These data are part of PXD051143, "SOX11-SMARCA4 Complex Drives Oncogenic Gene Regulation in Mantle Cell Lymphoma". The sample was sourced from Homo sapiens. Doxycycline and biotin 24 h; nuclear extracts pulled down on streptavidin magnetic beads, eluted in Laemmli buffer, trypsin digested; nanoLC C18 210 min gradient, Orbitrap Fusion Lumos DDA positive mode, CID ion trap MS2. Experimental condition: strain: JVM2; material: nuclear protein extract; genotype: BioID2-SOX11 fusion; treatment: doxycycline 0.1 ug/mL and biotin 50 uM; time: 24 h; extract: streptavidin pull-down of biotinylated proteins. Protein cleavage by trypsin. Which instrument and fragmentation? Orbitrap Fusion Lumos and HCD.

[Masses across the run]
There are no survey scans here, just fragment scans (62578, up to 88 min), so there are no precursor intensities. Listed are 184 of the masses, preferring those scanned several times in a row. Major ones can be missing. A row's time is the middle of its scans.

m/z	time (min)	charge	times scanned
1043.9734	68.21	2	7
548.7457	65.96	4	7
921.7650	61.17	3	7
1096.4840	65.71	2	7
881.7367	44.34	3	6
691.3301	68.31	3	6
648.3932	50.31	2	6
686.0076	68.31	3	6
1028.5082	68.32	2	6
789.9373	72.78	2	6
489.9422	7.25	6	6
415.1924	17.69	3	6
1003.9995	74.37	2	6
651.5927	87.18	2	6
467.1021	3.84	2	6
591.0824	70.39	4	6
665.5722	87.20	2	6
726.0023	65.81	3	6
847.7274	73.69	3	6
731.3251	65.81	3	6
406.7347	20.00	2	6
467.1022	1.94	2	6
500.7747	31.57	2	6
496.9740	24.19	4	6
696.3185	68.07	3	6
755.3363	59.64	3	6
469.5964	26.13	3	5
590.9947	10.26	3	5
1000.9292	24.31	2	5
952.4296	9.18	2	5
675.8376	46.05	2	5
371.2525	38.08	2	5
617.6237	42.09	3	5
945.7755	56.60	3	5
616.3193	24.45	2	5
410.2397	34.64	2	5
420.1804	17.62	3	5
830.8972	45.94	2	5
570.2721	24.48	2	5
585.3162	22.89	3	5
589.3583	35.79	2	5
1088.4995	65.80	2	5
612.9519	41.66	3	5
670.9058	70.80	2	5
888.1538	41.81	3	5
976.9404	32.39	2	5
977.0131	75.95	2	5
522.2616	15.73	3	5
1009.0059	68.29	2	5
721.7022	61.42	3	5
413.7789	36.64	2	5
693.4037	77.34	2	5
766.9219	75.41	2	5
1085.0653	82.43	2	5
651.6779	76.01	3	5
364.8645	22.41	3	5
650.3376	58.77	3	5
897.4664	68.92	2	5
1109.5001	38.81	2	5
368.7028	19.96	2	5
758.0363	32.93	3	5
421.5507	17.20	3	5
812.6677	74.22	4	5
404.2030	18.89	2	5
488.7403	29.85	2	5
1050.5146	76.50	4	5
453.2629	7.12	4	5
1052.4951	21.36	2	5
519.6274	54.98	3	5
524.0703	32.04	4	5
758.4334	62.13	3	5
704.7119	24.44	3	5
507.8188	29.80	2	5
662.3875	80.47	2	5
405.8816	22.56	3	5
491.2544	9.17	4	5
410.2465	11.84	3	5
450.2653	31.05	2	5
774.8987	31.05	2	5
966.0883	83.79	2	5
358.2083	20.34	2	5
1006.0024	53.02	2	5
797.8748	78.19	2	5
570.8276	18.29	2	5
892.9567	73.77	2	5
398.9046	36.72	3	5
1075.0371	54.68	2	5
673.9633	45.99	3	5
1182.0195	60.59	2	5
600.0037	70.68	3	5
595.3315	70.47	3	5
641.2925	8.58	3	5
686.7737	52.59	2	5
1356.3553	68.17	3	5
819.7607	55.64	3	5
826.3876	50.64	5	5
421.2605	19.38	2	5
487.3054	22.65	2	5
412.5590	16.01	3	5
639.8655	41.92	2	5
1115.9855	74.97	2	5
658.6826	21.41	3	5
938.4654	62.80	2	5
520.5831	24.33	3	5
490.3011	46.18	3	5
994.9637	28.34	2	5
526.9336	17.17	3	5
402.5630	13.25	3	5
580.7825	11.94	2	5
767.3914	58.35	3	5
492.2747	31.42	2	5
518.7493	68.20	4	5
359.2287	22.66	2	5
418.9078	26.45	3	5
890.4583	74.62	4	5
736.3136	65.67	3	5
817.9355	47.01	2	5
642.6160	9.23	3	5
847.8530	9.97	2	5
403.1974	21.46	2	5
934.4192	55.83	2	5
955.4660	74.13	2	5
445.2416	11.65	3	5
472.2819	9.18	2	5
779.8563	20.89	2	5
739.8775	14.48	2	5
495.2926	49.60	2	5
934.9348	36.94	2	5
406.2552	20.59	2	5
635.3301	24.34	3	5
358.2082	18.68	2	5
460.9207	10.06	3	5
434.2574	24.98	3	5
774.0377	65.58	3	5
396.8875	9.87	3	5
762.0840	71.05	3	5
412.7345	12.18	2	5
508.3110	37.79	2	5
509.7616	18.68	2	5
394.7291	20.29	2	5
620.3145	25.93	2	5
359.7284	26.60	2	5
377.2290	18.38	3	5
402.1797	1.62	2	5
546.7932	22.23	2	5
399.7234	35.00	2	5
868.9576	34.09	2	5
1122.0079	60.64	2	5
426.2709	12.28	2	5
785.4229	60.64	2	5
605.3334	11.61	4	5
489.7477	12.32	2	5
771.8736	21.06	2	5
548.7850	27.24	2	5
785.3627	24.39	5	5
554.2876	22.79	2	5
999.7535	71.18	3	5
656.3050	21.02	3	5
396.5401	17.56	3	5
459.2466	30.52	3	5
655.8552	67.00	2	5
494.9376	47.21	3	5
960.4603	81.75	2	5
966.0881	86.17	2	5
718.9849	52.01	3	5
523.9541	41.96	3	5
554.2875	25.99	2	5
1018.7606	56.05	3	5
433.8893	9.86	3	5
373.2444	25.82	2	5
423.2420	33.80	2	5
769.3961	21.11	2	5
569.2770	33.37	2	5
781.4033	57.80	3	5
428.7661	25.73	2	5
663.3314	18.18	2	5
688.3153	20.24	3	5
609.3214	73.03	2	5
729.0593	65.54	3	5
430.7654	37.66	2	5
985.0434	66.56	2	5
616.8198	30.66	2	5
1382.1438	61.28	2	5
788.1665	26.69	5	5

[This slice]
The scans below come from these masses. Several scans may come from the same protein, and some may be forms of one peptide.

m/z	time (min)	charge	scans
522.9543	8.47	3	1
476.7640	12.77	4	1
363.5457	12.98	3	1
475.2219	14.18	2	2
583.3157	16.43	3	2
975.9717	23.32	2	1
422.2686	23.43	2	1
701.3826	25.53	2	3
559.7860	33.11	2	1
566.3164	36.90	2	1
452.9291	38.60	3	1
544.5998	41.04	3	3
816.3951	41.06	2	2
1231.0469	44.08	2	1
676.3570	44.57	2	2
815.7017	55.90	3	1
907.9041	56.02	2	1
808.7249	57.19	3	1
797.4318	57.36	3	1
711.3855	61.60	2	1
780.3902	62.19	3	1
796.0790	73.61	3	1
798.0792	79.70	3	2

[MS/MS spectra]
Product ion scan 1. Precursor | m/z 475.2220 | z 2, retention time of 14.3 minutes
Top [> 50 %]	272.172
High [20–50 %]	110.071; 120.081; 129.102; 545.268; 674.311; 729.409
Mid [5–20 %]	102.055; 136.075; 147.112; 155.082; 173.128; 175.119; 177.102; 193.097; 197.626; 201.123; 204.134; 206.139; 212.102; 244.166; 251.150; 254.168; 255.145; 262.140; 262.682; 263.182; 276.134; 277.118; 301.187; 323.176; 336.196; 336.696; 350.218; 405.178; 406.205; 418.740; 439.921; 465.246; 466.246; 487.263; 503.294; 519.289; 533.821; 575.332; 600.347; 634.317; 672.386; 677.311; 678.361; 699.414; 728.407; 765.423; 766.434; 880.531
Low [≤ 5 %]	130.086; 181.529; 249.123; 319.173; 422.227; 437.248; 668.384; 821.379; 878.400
Candidate sequences:
1. AGFEASDPR | 99%
Protein: Transcription initiation factor TFIID subunit 10 (TAF10, Q12962)
Fragment ions: 102.055 immonium E; 120.081 immonium F; 175.119 y(1); 255.145 y(2)-NH3; 272.172 y(2); 276.134 b(3); 405.178 b(4); 545.268 y(5); 674.311 y(6); 821.379 y(7); 878.400 y(8)
Probably co-isolated: SKESGSTLDLSGSR/3 at m/z 475.24, with 319.173 y(3); 406.205 y(4); 519.289 y(5); 634.317 y(6); 677.311 b(7)

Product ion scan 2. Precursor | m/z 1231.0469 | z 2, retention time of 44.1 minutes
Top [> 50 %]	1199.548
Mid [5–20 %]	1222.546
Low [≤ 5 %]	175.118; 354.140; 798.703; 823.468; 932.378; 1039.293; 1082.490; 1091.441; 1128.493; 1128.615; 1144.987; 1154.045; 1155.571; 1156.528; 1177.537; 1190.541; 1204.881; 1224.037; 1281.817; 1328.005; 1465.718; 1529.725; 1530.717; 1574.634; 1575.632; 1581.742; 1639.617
Candidate sequences:
1. IRC(+57.02)EEEDVEM(+15.99)SEDAYTVLTR | 60%
Protein: RuvB-like 2 (RUVBL2, Q9Y230), if the peptide is right
Fragment ions: 175.118 y(1); 823.468 y(7); 932.378 b(7); 1222.546 precursor-NH3++; 1465.718 y(13)-CH4SO; 1529.725 y(13); 1530.717 y(13) isotope; 1574.634 b(13)-CH4SO; 1575.632 b(13)-CH4SO isotope

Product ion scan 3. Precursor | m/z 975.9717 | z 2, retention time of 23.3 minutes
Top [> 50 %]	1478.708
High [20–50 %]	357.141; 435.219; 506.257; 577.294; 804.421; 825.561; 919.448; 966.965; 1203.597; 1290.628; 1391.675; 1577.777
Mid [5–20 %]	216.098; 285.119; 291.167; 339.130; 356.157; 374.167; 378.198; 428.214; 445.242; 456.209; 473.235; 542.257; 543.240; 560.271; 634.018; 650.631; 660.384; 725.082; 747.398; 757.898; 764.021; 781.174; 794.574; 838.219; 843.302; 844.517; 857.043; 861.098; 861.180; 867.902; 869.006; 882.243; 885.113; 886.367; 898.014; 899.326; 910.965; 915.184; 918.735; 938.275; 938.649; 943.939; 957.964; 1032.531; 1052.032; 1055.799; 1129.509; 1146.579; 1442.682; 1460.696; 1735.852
Candidate sequences:
1. QSSAVSTSGNLN(+0.98)GGIAAGSSGK | 99%
Protein: Set1/Ash2 histone methyltransferase complex subunit ASH2 (ASH2L, Q9UBL3)
Fragment ions: 216.098 b(2); 285.119 b(3)-H2O; 291.167 y(3); 356.157 b(4)-H2O; 357.141 b(4)-NH3; 374.167 b(4); 378.198 y(4); 435.219 y(5); 445.242 a(5); 456.209 b(5)-NH3; 473.235 b(5); 506.257 y(6); 542.257 b(6)-H2O; 543.240 b(6)-NH3; 560.271 b(6); 577.294 y(7); 747.398 y(9); 804.421 y(10); 919.448 y(11); 966.965 precursor-H2O++; 1032.531 y(12); 1129.509 b(12)-H2O; 1146.579 y(13); 1203.597 y(14); 1290.628 y(15); 1391.675 y(16); 1460.696 y(17)-H2O; 1478.708 y(17); 1577.777 y(18); 1735.852 y(20)

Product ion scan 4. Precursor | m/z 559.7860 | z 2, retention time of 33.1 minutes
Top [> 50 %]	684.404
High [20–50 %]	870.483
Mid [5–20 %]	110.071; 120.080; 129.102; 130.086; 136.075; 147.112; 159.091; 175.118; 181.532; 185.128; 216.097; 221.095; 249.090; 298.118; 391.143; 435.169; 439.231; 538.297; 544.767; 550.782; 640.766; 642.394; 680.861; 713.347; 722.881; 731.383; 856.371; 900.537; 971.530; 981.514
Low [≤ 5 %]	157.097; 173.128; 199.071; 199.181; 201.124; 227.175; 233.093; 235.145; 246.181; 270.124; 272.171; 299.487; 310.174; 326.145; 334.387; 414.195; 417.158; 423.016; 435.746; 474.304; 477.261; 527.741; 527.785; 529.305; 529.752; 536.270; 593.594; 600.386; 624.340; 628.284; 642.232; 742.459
Candidate sequences:
1. M(+15.99)TWPNNIVK | 99%
Protein: Set1/Ash2 histone methyltransferase complex subunit ASH2 (ASH2L, Q9UBL3)
Fragment ions: 129.102 y(1)-H2O; 130.086 y(1)-NH3; 147.112 y(1); 159.091 immonium W; 221.095 a(2); 246.181 y(2); 249.090 b(2); 326.145 PNN internal; 417.158 b(3)-H2O; 435.169 b(3); 435.746 y(7)++; 439.231 PNNI internal; 477.261 y(8)-H2O++; 527.785 precursor-CH4SO++; 538.297 PNNIV internal; 550.782 precursor-H2O++; 684.404 y(6); 856.371 b(7)-NH3; 870.483 y(7); 971.530 y(8)

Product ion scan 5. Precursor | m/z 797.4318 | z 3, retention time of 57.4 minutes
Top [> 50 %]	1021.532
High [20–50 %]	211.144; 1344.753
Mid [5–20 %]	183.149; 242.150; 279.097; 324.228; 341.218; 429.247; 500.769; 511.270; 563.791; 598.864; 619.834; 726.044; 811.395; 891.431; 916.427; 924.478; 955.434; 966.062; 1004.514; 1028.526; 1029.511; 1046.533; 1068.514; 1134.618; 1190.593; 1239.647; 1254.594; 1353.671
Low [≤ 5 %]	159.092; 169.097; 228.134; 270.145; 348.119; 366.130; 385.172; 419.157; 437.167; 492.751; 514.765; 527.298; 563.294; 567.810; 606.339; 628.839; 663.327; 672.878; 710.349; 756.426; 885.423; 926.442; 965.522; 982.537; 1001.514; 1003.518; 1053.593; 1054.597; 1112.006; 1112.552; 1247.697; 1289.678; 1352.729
Candidate sequences:
1. QPM(+15.99)KPTYAIPIIPITNSSQFK | 90%
Protein: Enhancer of polycomb homolog 1 (EPC1, Q9H2F5)
Fragment ions: 183.149 IP-CO internal; 211.144 IP internal; 324.228 IPI internal; 511.270 y(9)++; 514.765 b(9)-H2O++; 563.294 b(10)-H2O++; 563.791 b(10)-H2O++ isotope; 567.810 y(10)++; 619.834 b(11)-H2O++; 628.839 b(11)++; 672.878 y(12)++; 710.349 y(6); 756.426 y(14)-NH3++; 811.395 y(7); 916.427 b(8)-NH3; 924.478 y(8); 982.537 b(9)-CH4SO; 1003.518 y(9)-H2O; 1004.514 y(9)-NH3; 1021.532 y(9); 1028.526 b(9)-H2O; 1029.511 b(9)-NH3; 1046.533 b(9); 1134.618 y(10); 1239.647 b(11)-NH3; 1247.697 y(11); 1344.753 y(12); 1352.729 b(12)-NH3
Probably co-isolated: IQVWLYEQVNM(+15.99)R/2 at m/z 797.91, with 242.150 b(2); 341.218 b(3); 527.298 b(4); 663.327 y(5); 955.434 y(7); 1068.514 y(8); 1254.594 y(9); 1353.671 y(10)

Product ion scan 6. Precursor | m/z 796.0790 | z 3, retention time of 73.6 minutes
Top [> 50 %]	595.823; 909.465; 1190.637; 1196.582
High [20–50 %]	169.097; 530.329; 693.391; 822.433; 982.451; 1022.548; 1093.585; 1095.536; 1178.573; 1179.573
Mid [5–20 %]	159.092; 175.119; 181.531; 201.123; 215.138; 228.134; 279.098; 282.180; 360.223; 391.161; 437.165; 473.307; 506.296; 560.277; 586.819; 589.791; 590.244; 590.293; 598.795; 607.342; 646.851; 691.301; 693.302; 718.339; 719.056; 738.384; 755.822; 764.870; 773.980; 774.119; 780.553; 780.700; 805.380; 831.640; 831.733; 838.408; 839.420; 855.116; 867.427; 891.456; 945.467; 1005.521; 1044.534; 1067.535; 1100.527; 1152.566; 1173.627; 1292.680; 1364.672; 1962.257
Candidate sequences:
1. KYTLTMEDLTPALSEYGINVK | 99%
Protein: Transcription initiation factor TFIID subunit 10 (TAF10, Q12962)
Fragment ions: 169.097 PA internal; 201.123 LS internal; 215.138 TL internal; 228.134 IN internal; 282.180 PAL internal; 360.223 y(3); 437.165 SEYG internal; 473.307 y(4); 506.296 b(4); 530.329 y(5); 586.819 y(11)-H2O++; 589.791 b(10)-H2O++; 590.293 b(10)-H2O++ isotope; 595.823 y(11)++; 598.795 b(10)++; 607.342 b(5); 693.391 y(6); 738.384 b(6); 822.433 y(7); 838.408 b(15)-H2O++; 867.427 b(7); 891.456 y(8)-H2O; 909.465 y(8); 982.451 b(8); 1005.521 y(9)-NH3; 1022.548 y(9); 1067.535 a(9); 1093.585 y(10); 1095.536 b(9); 1178.573 b(10)-H2O; 1179.573 b(10)-H2O isotope; 1190.637 y(11); 1196.582 b(10); 1364.672 b(12)

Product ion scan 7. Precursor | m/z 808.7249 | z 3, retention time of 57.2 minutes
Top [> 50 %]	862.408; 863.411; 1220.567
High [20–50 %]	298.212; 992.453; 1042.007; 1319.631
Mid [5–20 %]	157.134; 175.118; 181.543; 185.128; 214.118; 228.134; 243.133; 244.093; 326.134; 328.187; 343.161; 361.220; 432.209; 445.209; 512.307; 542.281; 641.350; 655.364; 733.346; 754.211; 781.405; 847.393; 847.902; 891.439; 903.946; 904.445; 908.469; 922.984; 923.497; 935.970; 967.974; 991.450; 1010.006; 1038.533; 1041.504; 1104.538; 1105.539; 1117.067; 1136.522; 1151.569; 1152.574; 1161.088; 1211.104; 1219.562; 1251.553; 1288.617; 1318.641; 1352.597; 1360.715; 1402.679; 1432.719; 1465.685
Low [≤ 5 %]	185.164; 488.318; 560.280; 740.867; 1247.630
Candidate sequences:
1. VNEFGALEVITDENEM(+15.99)ENVKK | 99%
Protein: Lethal(3)malignant brain tumor-like protein 3 (L3MBTL3, Q96JM7)
Fragment ions: 214.118 b(2); 326.134 b(3)-NH3; 343.161 b(3); 488.318 y(4); 733.346 y(12)++; 847.393 y(14)++; 847.902 y(14)++ isotope; 903.946 y(15)++; 904.445 y(15)++ isotope; 935.970 y(17)-CH4SO++; 967.974 y(17)++; 1041.504 y(18)++; 1042.007 y(18)++ isotope; 1136.522 y(9); 1251.553 y(10); 1352.597 y(11); 1465.685 y(12)
Probably co-isolated: AILVDLEPGTMDSVR/2 at m/z 808.42, with 175.118 y(1); 185.128 b(2); 298.212 b(3); 361.220 y(3); 512.307 b(5); 862.408 y(8); 991.450 y(9); 1104.538 y(10); 1219.562 y(11)

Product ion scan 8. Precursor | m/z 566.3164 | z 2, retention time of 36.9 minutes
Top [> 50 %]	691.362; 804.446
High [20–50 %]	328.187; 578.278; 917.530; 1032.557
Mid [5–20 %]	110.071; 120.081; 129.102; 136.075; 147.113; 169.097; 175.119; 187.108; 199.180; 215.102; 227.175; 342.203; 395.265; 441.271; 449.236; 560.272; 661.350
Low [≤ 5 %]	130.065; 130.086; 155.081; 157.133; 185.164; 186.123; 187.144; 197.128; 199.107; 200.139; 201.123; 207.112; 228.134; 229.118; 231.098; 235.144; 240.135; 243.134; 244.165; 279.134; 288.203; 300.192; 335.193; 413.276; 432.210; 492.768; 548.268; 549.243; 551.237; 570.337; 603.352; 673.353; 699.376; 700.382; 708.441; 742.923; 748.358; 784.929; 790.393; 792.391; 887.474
Candidate sequences:
1. VDLILENTSK | 99%
Protein: Ribosome biogenesis protein NOP53 (NOP53, Q9NZM5)
Fragment ions: 129.102 y(1)-H2O; 130.086 y(1)-NH3; 147.113 y(1); 187.108 a(2); 199.180 LI-CO internal; 201.123 DL-CO internal; 215.102 b(2); 227.175 LI internal; 229.118 DL internal; 243.134 LE internal; 300.192 a(3); 328.187 b(3); 335.193 y(3); 342.203 DLI internal; 413.276 a(4); 432.210 y(4)-NH3; 441.271 b(4); 449.236 y(4); 560.272 y(5)-H2O; 578.278 y(5); 673.353 y(6)-H2O; 691.362 y(6); 804.446 y(7); 917.530 y(8); 1032.557 y(9)

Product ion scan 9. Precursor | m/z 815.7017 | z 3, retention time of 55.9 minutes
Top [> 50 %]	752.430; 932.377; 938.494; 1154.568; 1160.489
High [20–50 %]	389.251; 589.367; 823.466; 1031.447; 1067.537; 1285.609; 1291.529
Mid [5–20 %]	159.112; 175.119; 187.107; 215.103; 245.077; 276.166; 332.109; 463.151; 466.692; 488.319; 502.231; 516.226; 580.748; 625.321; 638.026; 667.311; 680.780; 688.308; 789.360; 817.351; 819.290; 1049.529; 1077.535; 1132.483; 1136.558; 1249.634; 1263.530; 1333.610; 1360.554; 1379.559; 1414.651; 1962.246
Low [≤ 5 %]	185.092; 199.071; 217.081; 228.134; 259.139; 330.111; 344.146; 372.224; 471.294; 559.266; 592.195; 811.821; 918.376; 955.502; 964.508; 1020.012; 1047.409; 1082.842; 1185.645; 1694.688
Candidate sequences:
1. IRC(+57.02)EEEDVEMSEDAYTVLTR | 99%
Protein: RuvB-like 2 (RUVBL2, Q9Y230)
Fragment ions: 175.119 y(1); 187.107 DV-CO internal; 199.071 SE-H2O internal; 215.103 DV internal; 217.081 SE internal; 245.077 ED internal; 259.139 y(2)-NH3; 276.166 y(2); 332.109 SED internal; 344.146 EDV internal; 372.224 y(3)-NH3; 389.251 y(3); 463.151 MSED internal; 466.692 b(7)++; 471.294 y(4)-NH3; 488.319 y(4); 516.226 b(8)++; 559.266 b(4); 580.748 b(9)++; 589.367 y(5); 680.780 b(11)-H2O++; 688.308 b(5); 752.430 y(6); 789.360 a(6); 811.821 b(13)++; 817.351 b(6); 823.466 y(7); 932.377 b(7); 938.494 y(8); 1031.447 b(8); 1049.529 y(9)-H2O; 1067.537 y(9); 1136.558 y(10)-H2O; 1154.568 y(10); 1160.489 b(9); 1263.530 a(10); 1285.609 y(11); 1291.529 b(10); 1360.554 b(11)-H2O; 1414.651 y(12)

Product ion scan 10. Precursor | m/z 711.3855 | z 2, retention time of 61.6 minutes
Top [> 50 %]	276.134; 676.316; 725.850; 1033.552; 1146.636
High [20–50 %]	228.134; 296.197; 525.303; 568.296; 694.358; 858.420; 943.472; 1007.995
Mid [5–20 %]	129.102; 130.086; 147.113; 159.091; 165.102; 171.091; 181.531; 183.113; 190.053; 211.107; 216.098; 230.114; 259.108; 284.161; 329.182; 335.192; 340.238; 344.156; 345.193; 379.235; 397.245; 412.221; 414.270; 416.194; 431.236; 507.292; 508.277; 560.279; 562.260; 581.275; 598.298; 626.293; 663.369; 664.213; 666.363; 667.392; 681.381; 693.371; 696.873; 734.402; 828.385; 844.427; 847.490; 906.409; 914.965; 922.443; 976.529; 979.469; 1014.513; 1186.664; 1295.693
Candidate sequences:
1. FQIGELANTLTSK | 99%
Protein: Formin-binding protein 4 (FNBP4, Q8N3X1)
Fragment ions: 129.102 y(1)-H2O; 130.086 y(1)-NH3; 147.113 y(1); 259.108 b(2)-NH3; 276.134 b(2); 329.182 NTL internal; 335.192 y(3); 508.277 y(10)-H2O++; 663.369 y(6); 734.402 y(7); 847.490 y(8); 976.529 y(9); 1033.552 y(10); 1146.636 y(11)

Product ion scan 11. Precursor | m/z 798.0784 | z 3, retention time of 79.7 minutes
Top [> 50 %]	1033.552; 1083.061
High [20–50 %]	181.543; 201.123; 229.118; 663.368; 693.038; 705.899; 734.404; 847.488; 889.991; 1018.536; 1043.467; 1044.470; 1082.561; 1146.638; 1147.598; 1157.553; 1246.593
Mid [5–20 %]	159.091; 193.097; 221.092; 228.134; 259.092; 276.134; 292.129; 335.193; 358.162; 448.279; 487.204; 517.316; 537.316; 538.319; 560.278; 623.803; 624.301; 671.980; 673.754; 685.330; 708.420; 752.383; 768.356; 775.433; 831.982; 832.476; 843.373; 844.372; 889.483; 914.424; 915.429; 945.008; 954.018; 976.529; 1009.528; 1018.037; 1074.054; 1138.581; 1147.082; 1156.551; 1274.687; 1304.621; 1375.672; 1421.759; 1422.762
Against scan 10, the neutral mass is about 970.46 Da heavier. Recurring here: that scan's y(3), y(6), y(7), y(8), y(9), y(10) and y(11). Shifted by that mass: scan 10's b(2) to 1246.593 (b(10) here).
Candidate sequences:
1. VEEEQDLKFQIGELANTLTSK | 99%
Protein: Formin-binding protein 4 (FNBP4, Q8N3X1)
Fragment ions: 201.123 a(2); 229.118 b(2); 259.092 EE internal; 276.134 FQ internal; 335.193 y(3); 358.162 b(3); 448.279 y(4); 487.204 b(4); 517.316 LKFQ internal; 623.803 b(10)++; 624.301 b(10)++ isotope; 663.368 y(6); 734.404 y(7); 775.433 y(14)++; 831.982 y(15)++; 832.476 y(15)++ isotope; 843.373 b(7); 847.488 y(8); 889.483 y(16)++; 889.991 y(16)++ isotope; 945.008 y(17)-NH3++; 976.529 y(9); 1009.528 y(18)-NH3++; 1018.037 y(18)++; 1018.536 y(18)++ isotope; 1033.552 y(10); 1074.054 y(19)-NH3++; 1082.561 y(19)++; 1146.638 y(11); 1147.082 y(20)++; 1246.593 b(10); 1274.687 y(12); 1421.759 y(13); 1422.762 y(13) isotope

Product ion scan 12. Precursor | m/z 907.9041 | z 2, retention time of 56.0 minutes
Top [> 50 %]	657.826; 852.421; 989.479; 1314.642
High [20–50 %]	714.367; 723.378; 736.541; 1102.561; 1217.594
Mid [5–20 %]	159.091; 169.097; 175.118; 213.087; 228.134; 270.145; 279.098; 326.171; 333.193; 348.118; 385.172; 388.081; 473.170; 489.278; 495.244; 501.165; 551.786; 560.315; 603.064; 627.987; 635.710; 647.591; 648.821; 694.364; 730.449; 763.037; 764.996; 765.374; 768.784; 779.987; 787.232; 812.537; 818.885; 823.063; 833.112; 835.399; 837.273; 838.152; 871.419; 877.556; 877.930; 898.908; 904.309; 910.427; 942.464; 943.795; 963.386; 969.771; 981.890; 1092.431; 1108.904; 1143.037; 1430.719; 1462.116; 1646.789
Candidate sequences:
1. C(+39.99)EDLPDLHEYASINR | 70%
Protein: Enhancer of polycomb homolog 1 (EPC1, Q9H2F5), if the peptide is right
Fragment ions: 175.118 y(1); 213.087 PD internal; 228.134 IN internal; 326.171 DLP internal; 388.081 b(3); 473.170 a(4); 489.278 y(4); 495.244 y(8)++; 501.165 b(4); 551.786 y(9)++; 560.315 y(5); 648.821 y(11)-H2O++; 657.826 y(11)++; 714.367 y(12)++; 723.378 y(6); 835.399 y(7)-NH3; 852.421 y(7); 963.386 b(8); 989.479 y(8); 1092.431 b(9); 1102.561 y(9); 1217.594 y(10); 1314.642 y(11)

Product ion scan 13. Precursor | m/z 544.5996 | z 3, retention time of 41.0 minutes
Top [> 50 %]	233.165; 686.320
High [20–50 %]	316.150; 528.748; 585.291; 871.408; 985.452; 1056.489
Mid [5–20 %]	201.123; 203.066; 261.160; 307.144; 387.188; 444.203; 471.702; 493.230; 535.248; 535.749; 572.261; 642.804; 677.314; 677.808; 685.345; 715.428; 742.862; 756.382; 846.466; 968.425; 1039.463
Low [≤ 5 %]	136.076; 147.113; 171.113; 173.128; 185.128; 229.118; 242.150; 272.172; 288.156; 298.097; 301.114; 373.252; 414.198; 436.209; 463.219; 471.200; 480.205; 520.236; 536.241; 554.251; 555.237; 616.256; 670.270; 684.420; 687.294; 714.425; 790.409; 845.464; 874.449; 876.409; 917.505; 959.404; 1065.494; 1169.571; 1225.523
Candidate sequences:
1. FISDIANDALQHC(+57.02)K | 99%
Protein: Transcription initiation factor TFIID subunit 10 (TAF10, Q12962)
Fragment ions: 147.113 y(1); 173.128 IS-CO internal; 185.128 IA internal; 201.123 IS internal; 203.066 SD internal; 229.118 DI internal; 233.165 a(2); 242.150 LQ internal; 261.160 b(2); 298.097 HC(+57.02) internal; 301.114 AND internal; 307.144 y(2); 316.150 ISD internal; 387.188 SDIA internal; 414.198 DIAN internal; 436.209 y(7)++; 444.203 y(3); 463.219 b(4); 493.230 y(8)++; 520.236 y(9)-NH3++; 528.748 y(9)++; 554.251 y(4)-H2O; 555.237 y(4)-NH3; 572.261 y(4); 585.291 y(10)++; 642.804 y(11)++; 677.314 y(12)-H2O++; 677.808 y(12)-NH3++; 685.345 y(5); 686.320 y(12)++; 742.862 y(13)++; 756.382 y(6); 871.408 y(7); 876.409 b(8); 968.425 y(8)-NH3; 985.452 y(8); 1039.463 y(9)-NH3; 1056.489 y(9); 1169.571 y(10)

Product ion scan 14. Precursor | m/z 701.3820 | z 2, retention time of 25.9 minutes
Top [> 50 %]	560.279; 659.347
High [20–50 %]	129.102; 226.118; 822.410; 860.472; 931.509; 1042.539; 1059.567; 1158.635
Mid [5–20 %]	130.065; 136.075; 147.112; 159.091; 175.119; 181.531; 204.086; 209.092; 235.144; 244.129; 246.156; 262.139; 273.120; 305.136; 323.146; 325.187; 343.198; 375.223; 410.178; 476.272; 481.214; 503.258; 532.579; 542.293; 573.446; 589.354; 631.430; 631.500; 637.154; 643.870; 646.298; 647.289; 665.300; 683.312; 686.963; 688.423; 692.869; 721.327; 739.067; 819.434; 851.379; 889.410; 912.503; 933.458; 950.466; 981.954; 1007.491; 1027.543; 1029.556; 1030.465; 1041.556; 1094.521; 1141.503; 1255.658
Candidate sequences:
1. DKVQAGDVITIDK | 99%
Protein: RuvB-like 2 (RUVBL2, Q9Y230)
Fragment ions: 129.102 y(1)-H2O; 147.112 y(1); 226.118 b(2)-H2O; 244.129 b(2); 262.139 y(2); 325.187 b(3)-H2O; 343.198 b(3); 375.223 y(3); 476.272 y(4); 542.293 b(5); 589.354 y(5); 643.870 y(12)++; 688.423 y(6); 692.869 precursor-NH3++; 860.472 y(8); 931.509 y(9); 1027.543 b(10); 1041.556 y(10)-H2O; 1042.539 y(10)-NH3; 1059.567 y(10); 1158.635 y(11); 1255.658 b(12)

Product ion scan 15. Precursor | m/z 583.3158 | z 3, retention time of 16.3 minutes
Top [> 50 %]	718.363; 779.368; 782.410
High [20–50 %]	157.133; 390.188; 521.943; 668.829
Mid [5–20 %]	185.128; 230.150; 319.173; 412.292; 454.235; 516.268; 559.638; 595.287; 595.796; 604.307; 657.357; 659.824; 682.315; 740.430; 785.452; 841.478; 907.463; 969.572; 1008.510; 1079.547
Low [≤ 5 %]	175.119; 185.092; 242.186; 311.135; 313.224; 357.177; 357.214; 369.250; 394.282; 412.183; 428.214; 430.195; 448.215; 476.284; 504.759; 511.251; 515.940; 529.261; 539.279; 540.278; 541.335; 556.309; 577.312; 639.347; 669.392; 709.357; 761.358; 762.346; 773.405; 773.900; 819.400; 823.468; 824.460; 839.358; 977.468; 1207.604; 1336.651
Candidate sequences:
1. AIKVEQATKPSFESGR | 99%
Protein: RNA-binding motif protein, X chromosome (RBMX, P38159)
Fragment ions: 157.133 a(2); 175.119 y(1); 185.092 PS internal; 185.128 b(2); 230.150 TK internal; 242.186 IK internal; 313.224 b(3); 319.173 y(3); 357.177 VEQ internal; 357.214 KVE internal; 390.188 y(7)++; 394.282 b(4)-H2O; 412.292 b(4); 428.214 VEQA internal; 430.195 EQAT internal; 448.215 y(4); 454.235 y(8)++; 476.284 b(9)-H2O++; 504.759 y(9)++; 521.943 y(14)+++; 540.278 y(10)++; 541.335 b(5); 559.638 y(15)+++; 577.312 precursor-H2O+++; 595.287 y(5); 595.796 y(11)-NH3++; 604.307 y(11)++; 659.824 y(12)-H2O++; 668.829 y(12)++; 669.392 b(6); 682.315 y(6); 709.357 y(13)-H2O++; 718.363 y(13)++; 740.430 b(7); 761.358 y(7)-H2O; 762.346 y(7)-NH3; 773.405 y(14)-H2O++; 773.900 y(14)-NH3++; 779.368 y(7); 782.410 y(14)++; 823.468 b(8)-H2O; 841.478 b(8); 907.463 y(8); 969.572 b(9); 1008.510 y(9); 1079.547 y(10); 1207.604 y(11); 1336.651 y(12)

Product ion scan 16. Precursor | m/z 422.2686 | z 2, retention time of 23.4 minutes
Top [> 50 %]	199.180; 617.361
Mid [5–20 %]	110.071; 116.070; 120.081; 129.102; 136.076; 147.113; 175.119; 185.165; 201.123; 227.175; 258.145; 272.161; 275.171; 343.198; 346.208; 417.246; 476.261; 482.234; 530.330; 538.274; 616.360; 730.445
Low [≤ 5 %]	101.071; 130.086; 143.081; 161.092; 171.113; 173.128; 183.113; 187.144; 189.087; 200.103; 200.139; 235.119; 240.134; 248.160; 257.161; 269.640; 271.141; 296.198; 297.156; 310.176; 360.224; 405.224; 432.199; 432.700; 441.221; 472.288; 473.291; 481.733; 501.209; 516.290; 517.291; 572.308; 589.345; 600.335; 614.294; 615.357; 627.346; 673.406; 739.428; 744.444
Candidate sequences:
1. LISLAAQK | 99%
Protein: Transcription initiation factor TFIID subunit 10 (TAF10, Q12962)
Fragment ions: 101.071 immonium Q; 129.102 y(1)-H2O; 130.086 y(1)-NH3; 143.081 AA internal; 147.113 y(1); 173.128 IS-CO internal; 183.113 IS-H2O internal; 199.180 a(2); 200.103 AQ internal; 201.123 IS internal; 227.175 b(2); 257.161 y(2)-H2O; 258.145 y(2)-NH3; 271.141 AAQ internal; 272.161 SLA internal; 275.171 y(2); 296.198 b(3)-H2O; 343.198 SLAA internal; 346.208 y(3); 417.246 y(4); 530.330 y(5); 600.335 y(6)-NH3; 617.361 y(6); 730.445 y(7)

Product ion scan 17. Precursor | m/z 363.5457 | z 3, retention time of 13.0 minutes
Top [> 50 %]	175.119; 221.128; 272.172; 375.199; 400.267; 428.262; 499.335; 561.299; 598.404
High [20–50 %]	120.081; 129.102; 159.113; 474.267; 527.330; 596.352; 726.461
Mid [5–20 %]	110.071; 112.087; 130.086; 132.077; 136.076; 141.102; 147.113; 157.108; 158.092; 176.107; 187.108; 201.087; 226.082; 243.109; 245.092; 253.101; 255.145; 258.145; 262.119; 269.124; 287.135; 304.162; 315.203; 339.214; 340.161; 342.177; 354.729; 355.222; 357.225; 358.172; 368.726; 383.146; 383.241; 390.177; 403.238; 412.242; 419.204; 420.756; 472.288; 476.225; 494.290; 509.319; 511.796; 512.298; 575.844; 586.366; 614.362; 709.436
Candidate sequences:
1. TFNQVVKPR | 99%
Protein: G-patch domain and KOW motifs-containing protein (GPKOW, Q92917)
Fragment ions: 112.087 immonium R-NH3; 120.081 immonium F; 157.108 y(1)-H2O; 158.092 y(1)-NH3; 175.119 y(1); 221.128 a(2); 243.109 NQ internal; 255.145 y(2)-NH3; 262.119 FN internal; 272.172 y(2); 342.177 NQV internal; 355.222 y(6)-NH3++; 383.241 y(3)-NH3; 390.177 FNQ internal; 400.267 y(3); 412.242 y(7)-NH3++; 420.756 y(7)++; 494.290 y(8)++; 499.335 y(4); 598.404 y(5); 709.436 y(6)-NH3; 726.461 y(6)
Probably co-isolated: RISAVSVAER/3 at m/z 363.21, with 304.162 y(2); 357.225 b(3); 375.199 y(3); 428.262 b(4); 474.267 y(4); 527.330 b(5); 561.299 y(5); 614.362 b(6)

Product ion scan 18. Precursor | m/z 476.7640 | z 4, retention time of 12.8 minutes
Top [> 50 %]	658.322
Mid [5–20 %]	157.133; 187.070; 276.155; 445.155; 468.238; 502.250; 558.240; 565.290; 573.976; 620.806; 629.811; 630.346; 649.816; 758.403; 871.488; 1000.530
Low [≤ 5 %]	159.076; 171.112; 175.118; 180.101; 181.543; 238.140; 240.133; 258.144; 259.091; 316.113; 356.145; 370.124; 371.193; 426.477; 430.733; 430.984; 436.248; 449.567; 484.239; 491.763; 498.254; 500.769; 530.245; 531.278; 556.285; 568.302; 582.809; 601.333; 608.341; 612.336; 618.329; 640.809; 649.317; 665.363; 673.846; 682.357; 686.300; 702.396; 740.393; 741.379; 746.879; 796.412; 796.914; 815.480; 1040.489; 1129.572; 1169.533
Against scan 15, the neutral mass is about 156.10 Da heavier. Shared peaks include scan 15's y(1). Moved by the same mass, divided by the ion's charge: that scan's y(7)++ to 468.238 (y(8)++ here), y(9)++ to 582.809 (y(10)++ here), y(10)++ to 618.329 (y(11)++ here), y(11)++ to 682.357 (y(12)++ here), y(12)++ to 746.879 (y(13)++ here).
Candidate sequences:
1. AIKVEQATKPSFESGRR | 99%
Protein: RNA-binding motif protein, X chromosome (RBMX, P38159)
Fragment ions: 157.133 a(2); 175.118 y(1); 238.140 y(4)++; 430.733 y(15)++++; 430.984 y(15)++++ isotope; 468.238 y(8)++; 498.254 y(13)+++; 531.278 y(14)+++; 573.976 y(15)+++; 582.809 y(10)++; 618.329 y(11)++; 673.846 y(12)-NH3++; 682.357 y(12)++; 746.879 y(13)++; 796.412 y(14)++; 796.914 y(14)++ isotope
Probably co-isolated: IGEEEIQKPEEK/3 at m/z 476.91, with 171.112 b(2); 276.155 y(2); 502.250 y(4); 558.240 b(5); 630.346 y(5); 758.403 y(6); 871.488 y(7); 1000.530 y(8); 1129.572 y(9)

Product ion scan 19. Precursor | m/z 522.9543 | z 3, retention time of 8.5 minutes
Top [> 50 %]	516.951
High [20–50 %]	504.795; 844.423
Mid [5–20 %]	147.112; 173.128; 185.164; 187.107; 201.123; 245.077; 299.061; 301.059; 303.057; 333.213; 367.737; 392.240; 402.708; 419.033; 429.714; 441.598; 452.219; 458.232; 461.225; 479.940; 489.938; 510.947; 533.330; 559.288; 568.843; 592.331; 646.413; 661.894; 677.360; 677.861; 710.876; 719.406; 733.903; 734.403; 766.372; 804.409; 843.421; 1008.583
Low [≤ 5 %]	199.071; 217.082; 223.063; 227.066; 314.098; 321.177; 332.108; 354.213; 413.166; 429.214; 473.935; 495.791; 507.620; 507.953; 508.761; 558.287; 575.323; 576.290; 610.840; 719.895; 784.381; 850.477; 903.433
Candidate sequences:
1. EDSVKPGAHLTVK(+58.01)K | 75%
Protein: Heterogeneous nuclear ribonucleoprotein A3 (HNRNPA3, P51991), if the peptide is right
Fragment ions: 147.112 y(1); 173.128 TV-CO internal; 187.107 SV internal; 201.123 TV internal; 217.082 a(2); 227.066 b(2)-H2O; 245.077 b(2); 314.098 b(3)-H2O; 332.108 b(3); 333.213 y(2); 354.213 KPGA internal; 392.240 y(6)++; 413.166 b(4)-H2O; 441.598 y(12)+++; 452.219 b(9)-H2O++; 461.225 b(9)++; 479.940 y(13)+++; 495.791 y(9)-H2O++; 504.795 y(9)++; 508.761 b(10)-H2O++; 516.951 precursor-H2O+++; 533.330 y(4); 559.288 b(11)-H2O++; 568.843 y(10)++; 646.413 y(5); 661.894 y(12)++; 710.876 b(13)++; 719.406 y(13)++; 766.372 b(8)-H2O; 784.381 b(8); 903.433 b(9)-H2O; 1008.583 y(9)

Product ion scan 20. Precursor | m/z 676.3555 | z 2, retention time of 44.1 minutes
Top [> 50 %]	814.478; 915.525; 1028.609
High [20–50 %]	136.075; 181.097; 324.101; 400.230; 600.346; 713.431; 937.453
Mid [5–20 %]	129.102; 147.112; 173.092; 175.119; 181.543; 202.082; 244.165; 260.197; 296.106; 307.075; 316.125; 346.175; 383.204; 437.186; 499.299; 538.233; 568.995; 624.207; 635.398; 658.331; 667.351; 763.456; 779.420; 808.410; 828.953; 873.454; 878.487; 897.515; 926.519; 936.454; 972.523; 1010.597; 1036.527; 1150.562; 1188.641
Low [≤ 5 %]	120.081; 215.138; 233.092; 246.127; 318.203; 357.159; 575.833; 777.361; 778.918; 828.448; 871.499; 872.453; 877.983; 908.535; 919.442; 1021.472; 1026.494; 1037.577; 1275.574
Candidate sequences:
1. YC(+57.02)LTTLTVPQR | 99%
Protein: Enhancer of polycomb homolog 1 (EPC1, Q9H2F5)
Fragment ions: 136.075 immonium Y; 175.119 y(1); 215.138 LT internal; 296.106 a(2); 324.101 b(2); 383.204 y(3)-NH3; 400.230 y(3); 437.186 b(3); 499.299 y(4); 538.233 b(4); 600.346 y(5); 667.351 precursor-H2O++; 713.431 y(6); 814.478 y(7); 897.515 y(8)-H2O; 915.525 y(8); 1010.597 y(9)-H2O; 1028.609 y(9); 1188.641 y(10)

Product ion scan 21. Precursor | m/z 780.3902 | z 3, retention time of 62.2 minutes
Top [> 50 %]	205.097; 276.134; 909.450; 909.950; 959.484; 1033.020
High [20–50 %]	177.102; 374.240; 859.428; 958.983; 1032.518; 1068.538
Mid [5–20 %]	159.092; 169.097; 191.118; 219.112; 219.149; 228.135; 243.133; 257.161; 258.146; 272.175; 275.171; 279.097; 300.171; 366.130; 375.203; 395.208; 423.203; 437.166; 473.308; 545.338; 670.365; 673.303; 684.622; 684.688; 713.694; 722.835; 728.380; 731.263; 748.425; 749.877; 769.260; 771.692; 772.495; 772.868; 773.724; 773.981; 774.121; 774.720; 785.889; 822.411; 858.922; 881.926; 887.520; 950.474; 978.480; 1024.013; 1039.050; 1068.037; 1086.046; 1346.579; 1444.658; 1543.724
Candidate sequences:
1. GFAFVTFDDHDTVDK(+58.01)IVVQK | 75%
Protein: Heterogeneous nuclear ribonucleoprotein A3 (HNRNPA3, P51991), if the peptide is right
Fragment ions: 177.102 a(2); 191.118 FA-CO internal; 205.097 b(2); 219.112 FA internal; 228.135 VQ internal; 257.161 y(2)-H2O; 258.146 y(2)-NH3; 275.171 y(2); 276.134 b(3); 374.240 y(3); 395.208 a(4); 423.203 b(4); 473.308 y(4); 670.365 y(11)++; 772.495 y(6); 774.720 precursor-NH3+++; 858.922 y(14)++; 859.428 y(14)++ isotope; 887.520 y(7); 909.450 y(15)++; 909.950 y(15)++ isotope; 950.474 y(16)-NH3++; 958.983 y(16)++; 959.484 y(16)++ isotope; 1032.518 y(17)++; 1068.037 y(18)++

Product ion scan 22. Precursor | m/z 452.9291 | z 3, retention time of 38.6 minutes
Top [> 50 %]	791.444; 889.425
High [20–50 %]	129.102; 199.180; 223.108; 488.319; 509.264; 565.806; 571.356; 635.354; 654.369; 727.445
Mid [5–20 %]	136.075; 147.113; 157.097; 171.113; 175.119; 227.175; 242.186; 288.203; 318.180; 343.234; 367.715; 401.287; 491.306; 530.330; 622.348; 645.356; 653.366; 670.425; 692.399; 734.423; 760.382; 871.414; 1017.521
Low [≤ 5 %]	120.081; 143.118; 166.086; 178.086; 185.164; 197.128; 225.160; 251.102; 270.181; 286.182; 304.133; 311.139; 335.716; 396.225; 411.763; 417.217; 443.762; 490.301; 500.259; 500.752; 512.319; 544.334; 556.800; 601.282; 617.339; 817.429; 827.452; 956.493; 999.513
Candidate sequences:
1. LLLKEDDELIR | 99%
Protein: Enhancer of polycomb homolog 1 (EPC1, Q9H2F5)
Fragment ions: 175.119 y(1); 199.180 a(2); 227.175 b(2); 288.203 y(2); 401.287 y(3); 500.259 y(8)-H2O++; 500.752 y(8)-NH3++; 509.264 y(8)++; 512.319 y(4)-H2O; 530.330 y(4); 556.800 y(9)-H2O++; 565.806 y(9)++; 622.348 y(10)++; 645.356 y(5); 760.382 y(6); 827.452 b(7); 871.414 y(7)-H2O; 889.425 y(7); 956.493 b(8); 999.513 y(8)-H2O; 1017.521 y(8)
Probably co-isolated: IGVM(+15.99)SLIR/2 at m/z 452.77, with 171.113 b(2); 270.181 b(3); 417.217 b(4); 488.319 y(4); 635.354 y(5); 734.423 y(6); 791.444 y(7)

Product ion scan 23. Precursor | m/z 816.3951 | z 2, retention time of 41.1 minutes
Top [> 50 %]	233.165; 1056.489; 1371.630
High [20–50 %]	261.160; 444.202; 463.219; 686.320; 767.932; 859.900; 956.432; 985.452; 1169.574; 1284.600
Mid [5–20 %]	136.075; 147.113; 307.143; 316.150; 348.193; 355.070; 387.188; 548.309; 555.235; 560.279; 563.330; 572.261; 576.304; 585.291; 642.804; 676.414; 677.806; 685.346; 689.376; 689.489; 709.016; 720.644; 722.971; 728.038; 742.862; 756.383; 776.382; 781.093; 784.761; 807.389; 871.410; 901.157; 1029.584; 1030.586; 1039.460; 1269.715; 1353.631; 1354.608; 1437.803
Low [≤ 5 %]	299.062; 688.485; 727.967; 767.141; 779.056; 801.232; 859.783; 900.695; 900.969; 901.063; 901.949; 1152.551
The same neutral mass as scan 13, in a different charge state and at about the same time. Recurring here: that scan's y(7), y(8), y(9), y(10), y(10)++, y(11)++, y(12)++ and y(13)++.
Candidate sequences:
1. FISDIANDALQHC(+57.02)K | 99%
Protein: Transcription initiation factor TFIID subunit 10 (TAF10, Q12962)
Fragment ions: 147.113 y(1); 233.165 a(2); 261.160 b(2); 307.143 y(2); 316.150 ISD internal; 348.193 b(3); 387.188 SDIA internal; 444.202 y(3); 463.219 b(4); 548.309 a(5); 555.235 y(4)-NH3; 572.261 y(4); 576.304 b(5); 585.291 y(10)++; 642.804 y(11)++; 677.806 y(12)-NH3++; 685.346 y(5); 686.320 y(12)++; 742.862 y(13)++; 756.383 y(6); 807.389 precursor-H2O++; 871.410 y(7); 985.452 y(8); 1039.460 y(9)-NH3; 1056.489 y(9); 1152.551 y(10)-NH3; 1169.574 y(10); 1284.600 y(11); 1353.631 y(12)-H2O; 1354.608 y(12)-NH3; 1371.630 y(12)

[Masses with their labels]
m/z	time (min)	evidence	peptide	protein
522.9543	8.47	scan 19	EDSVKPGAHLTVK(+58.01)K (uncertain)	HNRNPA3, if the peptide is right
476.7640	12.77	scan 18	AIKVEQATKPSFESGRR	RBMX
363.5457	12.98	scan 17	TFNQVVKPR	GPKOW
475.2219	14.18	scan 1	AGFEASDPR	TAF10
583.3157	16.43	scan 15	AIKVEQATKPSFESGR	RBMX
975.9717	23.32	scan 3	QSSAVSTSGNLN(+0.98)GGIAAGSSGK	ASH2L
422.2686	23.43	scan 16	LISLAAQK	TAF10
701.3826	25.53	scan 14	DKVQAGDVITIDK	RUVBL2
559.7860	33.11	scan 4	M(+15.99)TWPNNIVK	ASH2L
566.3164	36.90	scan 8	VDLILENTSK	NOP53
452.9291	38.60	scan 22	LLLKEDDELIR	EPC1
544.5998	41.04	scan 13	FISDIANDALQHC(+57.02)K	TAF10
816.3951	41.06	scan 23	FISDIANDALQHC(+57.02)K	TAF10
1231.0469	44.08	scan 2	IRC(+57.02)EEEDVEM(+15.99)SEDAYTVLTR (uncertain)	RUVBL2, if the peptide is right
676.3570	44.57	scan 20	YC(+57.02)LTTLTVPQR	EPC1
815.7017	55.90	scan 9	IRC(+57.02)EEEDVEMSEDAYTVLTR	RUVBL2
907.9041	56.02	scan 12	C(+39.99)EDLPDLHEYASINR (uncertain)	EPC1, if the peptide is right
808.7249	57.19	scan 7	VNEFGALEVITDENEM(+15.99)ENVKK	L3MBTL3
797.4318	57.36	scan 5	QPM(+15.99)KPTYAIPIIPITNSSQFK	EPC1
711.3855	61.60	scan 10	FQIGELANTLTSK	FNBP4
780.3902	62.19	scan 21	GFAFVTFDDHDTVDK(+58.01)IVVQK (uncertain)	HNRNPA3, if the peptide is right
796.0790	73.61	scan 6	KYTLTMEDLTPALSEYGINVK	TAF10
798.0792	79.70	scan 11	VEEEQDLKFQIGELANTLTSK	FNBP4

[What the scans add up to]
- Scans 1, 6, 13, 16 and 23: 4 peptides of Transcription initiation factor TFIID subunit 10 (TAF10, Q12962). These scans cover residues 142-150, 154-175 and 192-212 of its 218 residues.
- Scans 3 and 4: 2 peptides of Set1/Ash2 histone methyltransferase complex subunit ASH2 (ASH2L, Q9UBL3). These scans cover residues 217-225 and 273-294 of its 628 residues.
- Scans 5, 20 and 22: 3 peptides of Enhancer of polycomb homolog 1 (EPC1, Q9H2F5). These scans cover residues 162-172, 291-311 and 440-450 of its 836 residues. Scan 12 may belong here too.
- Scans 9 and 14: 2 peptides of RuvB-like 2 (RUVBL2, Q9Y230). These scans cover residues 185-197 and 373-392 of its 463 residues. Scan 2 may belong here too.
- Scans 10 and 11: 2 peptides of Formin-binding protein 4 (FNBP4, Q8N3X1). These scans cover residues 520-540 of its 1017 residues.
- Scans 15 and 18: 2 peptides of RNA-binding motif protein, X chromosome (RBMX, P38159). These scans cover residues 78-94 of its 391 residues.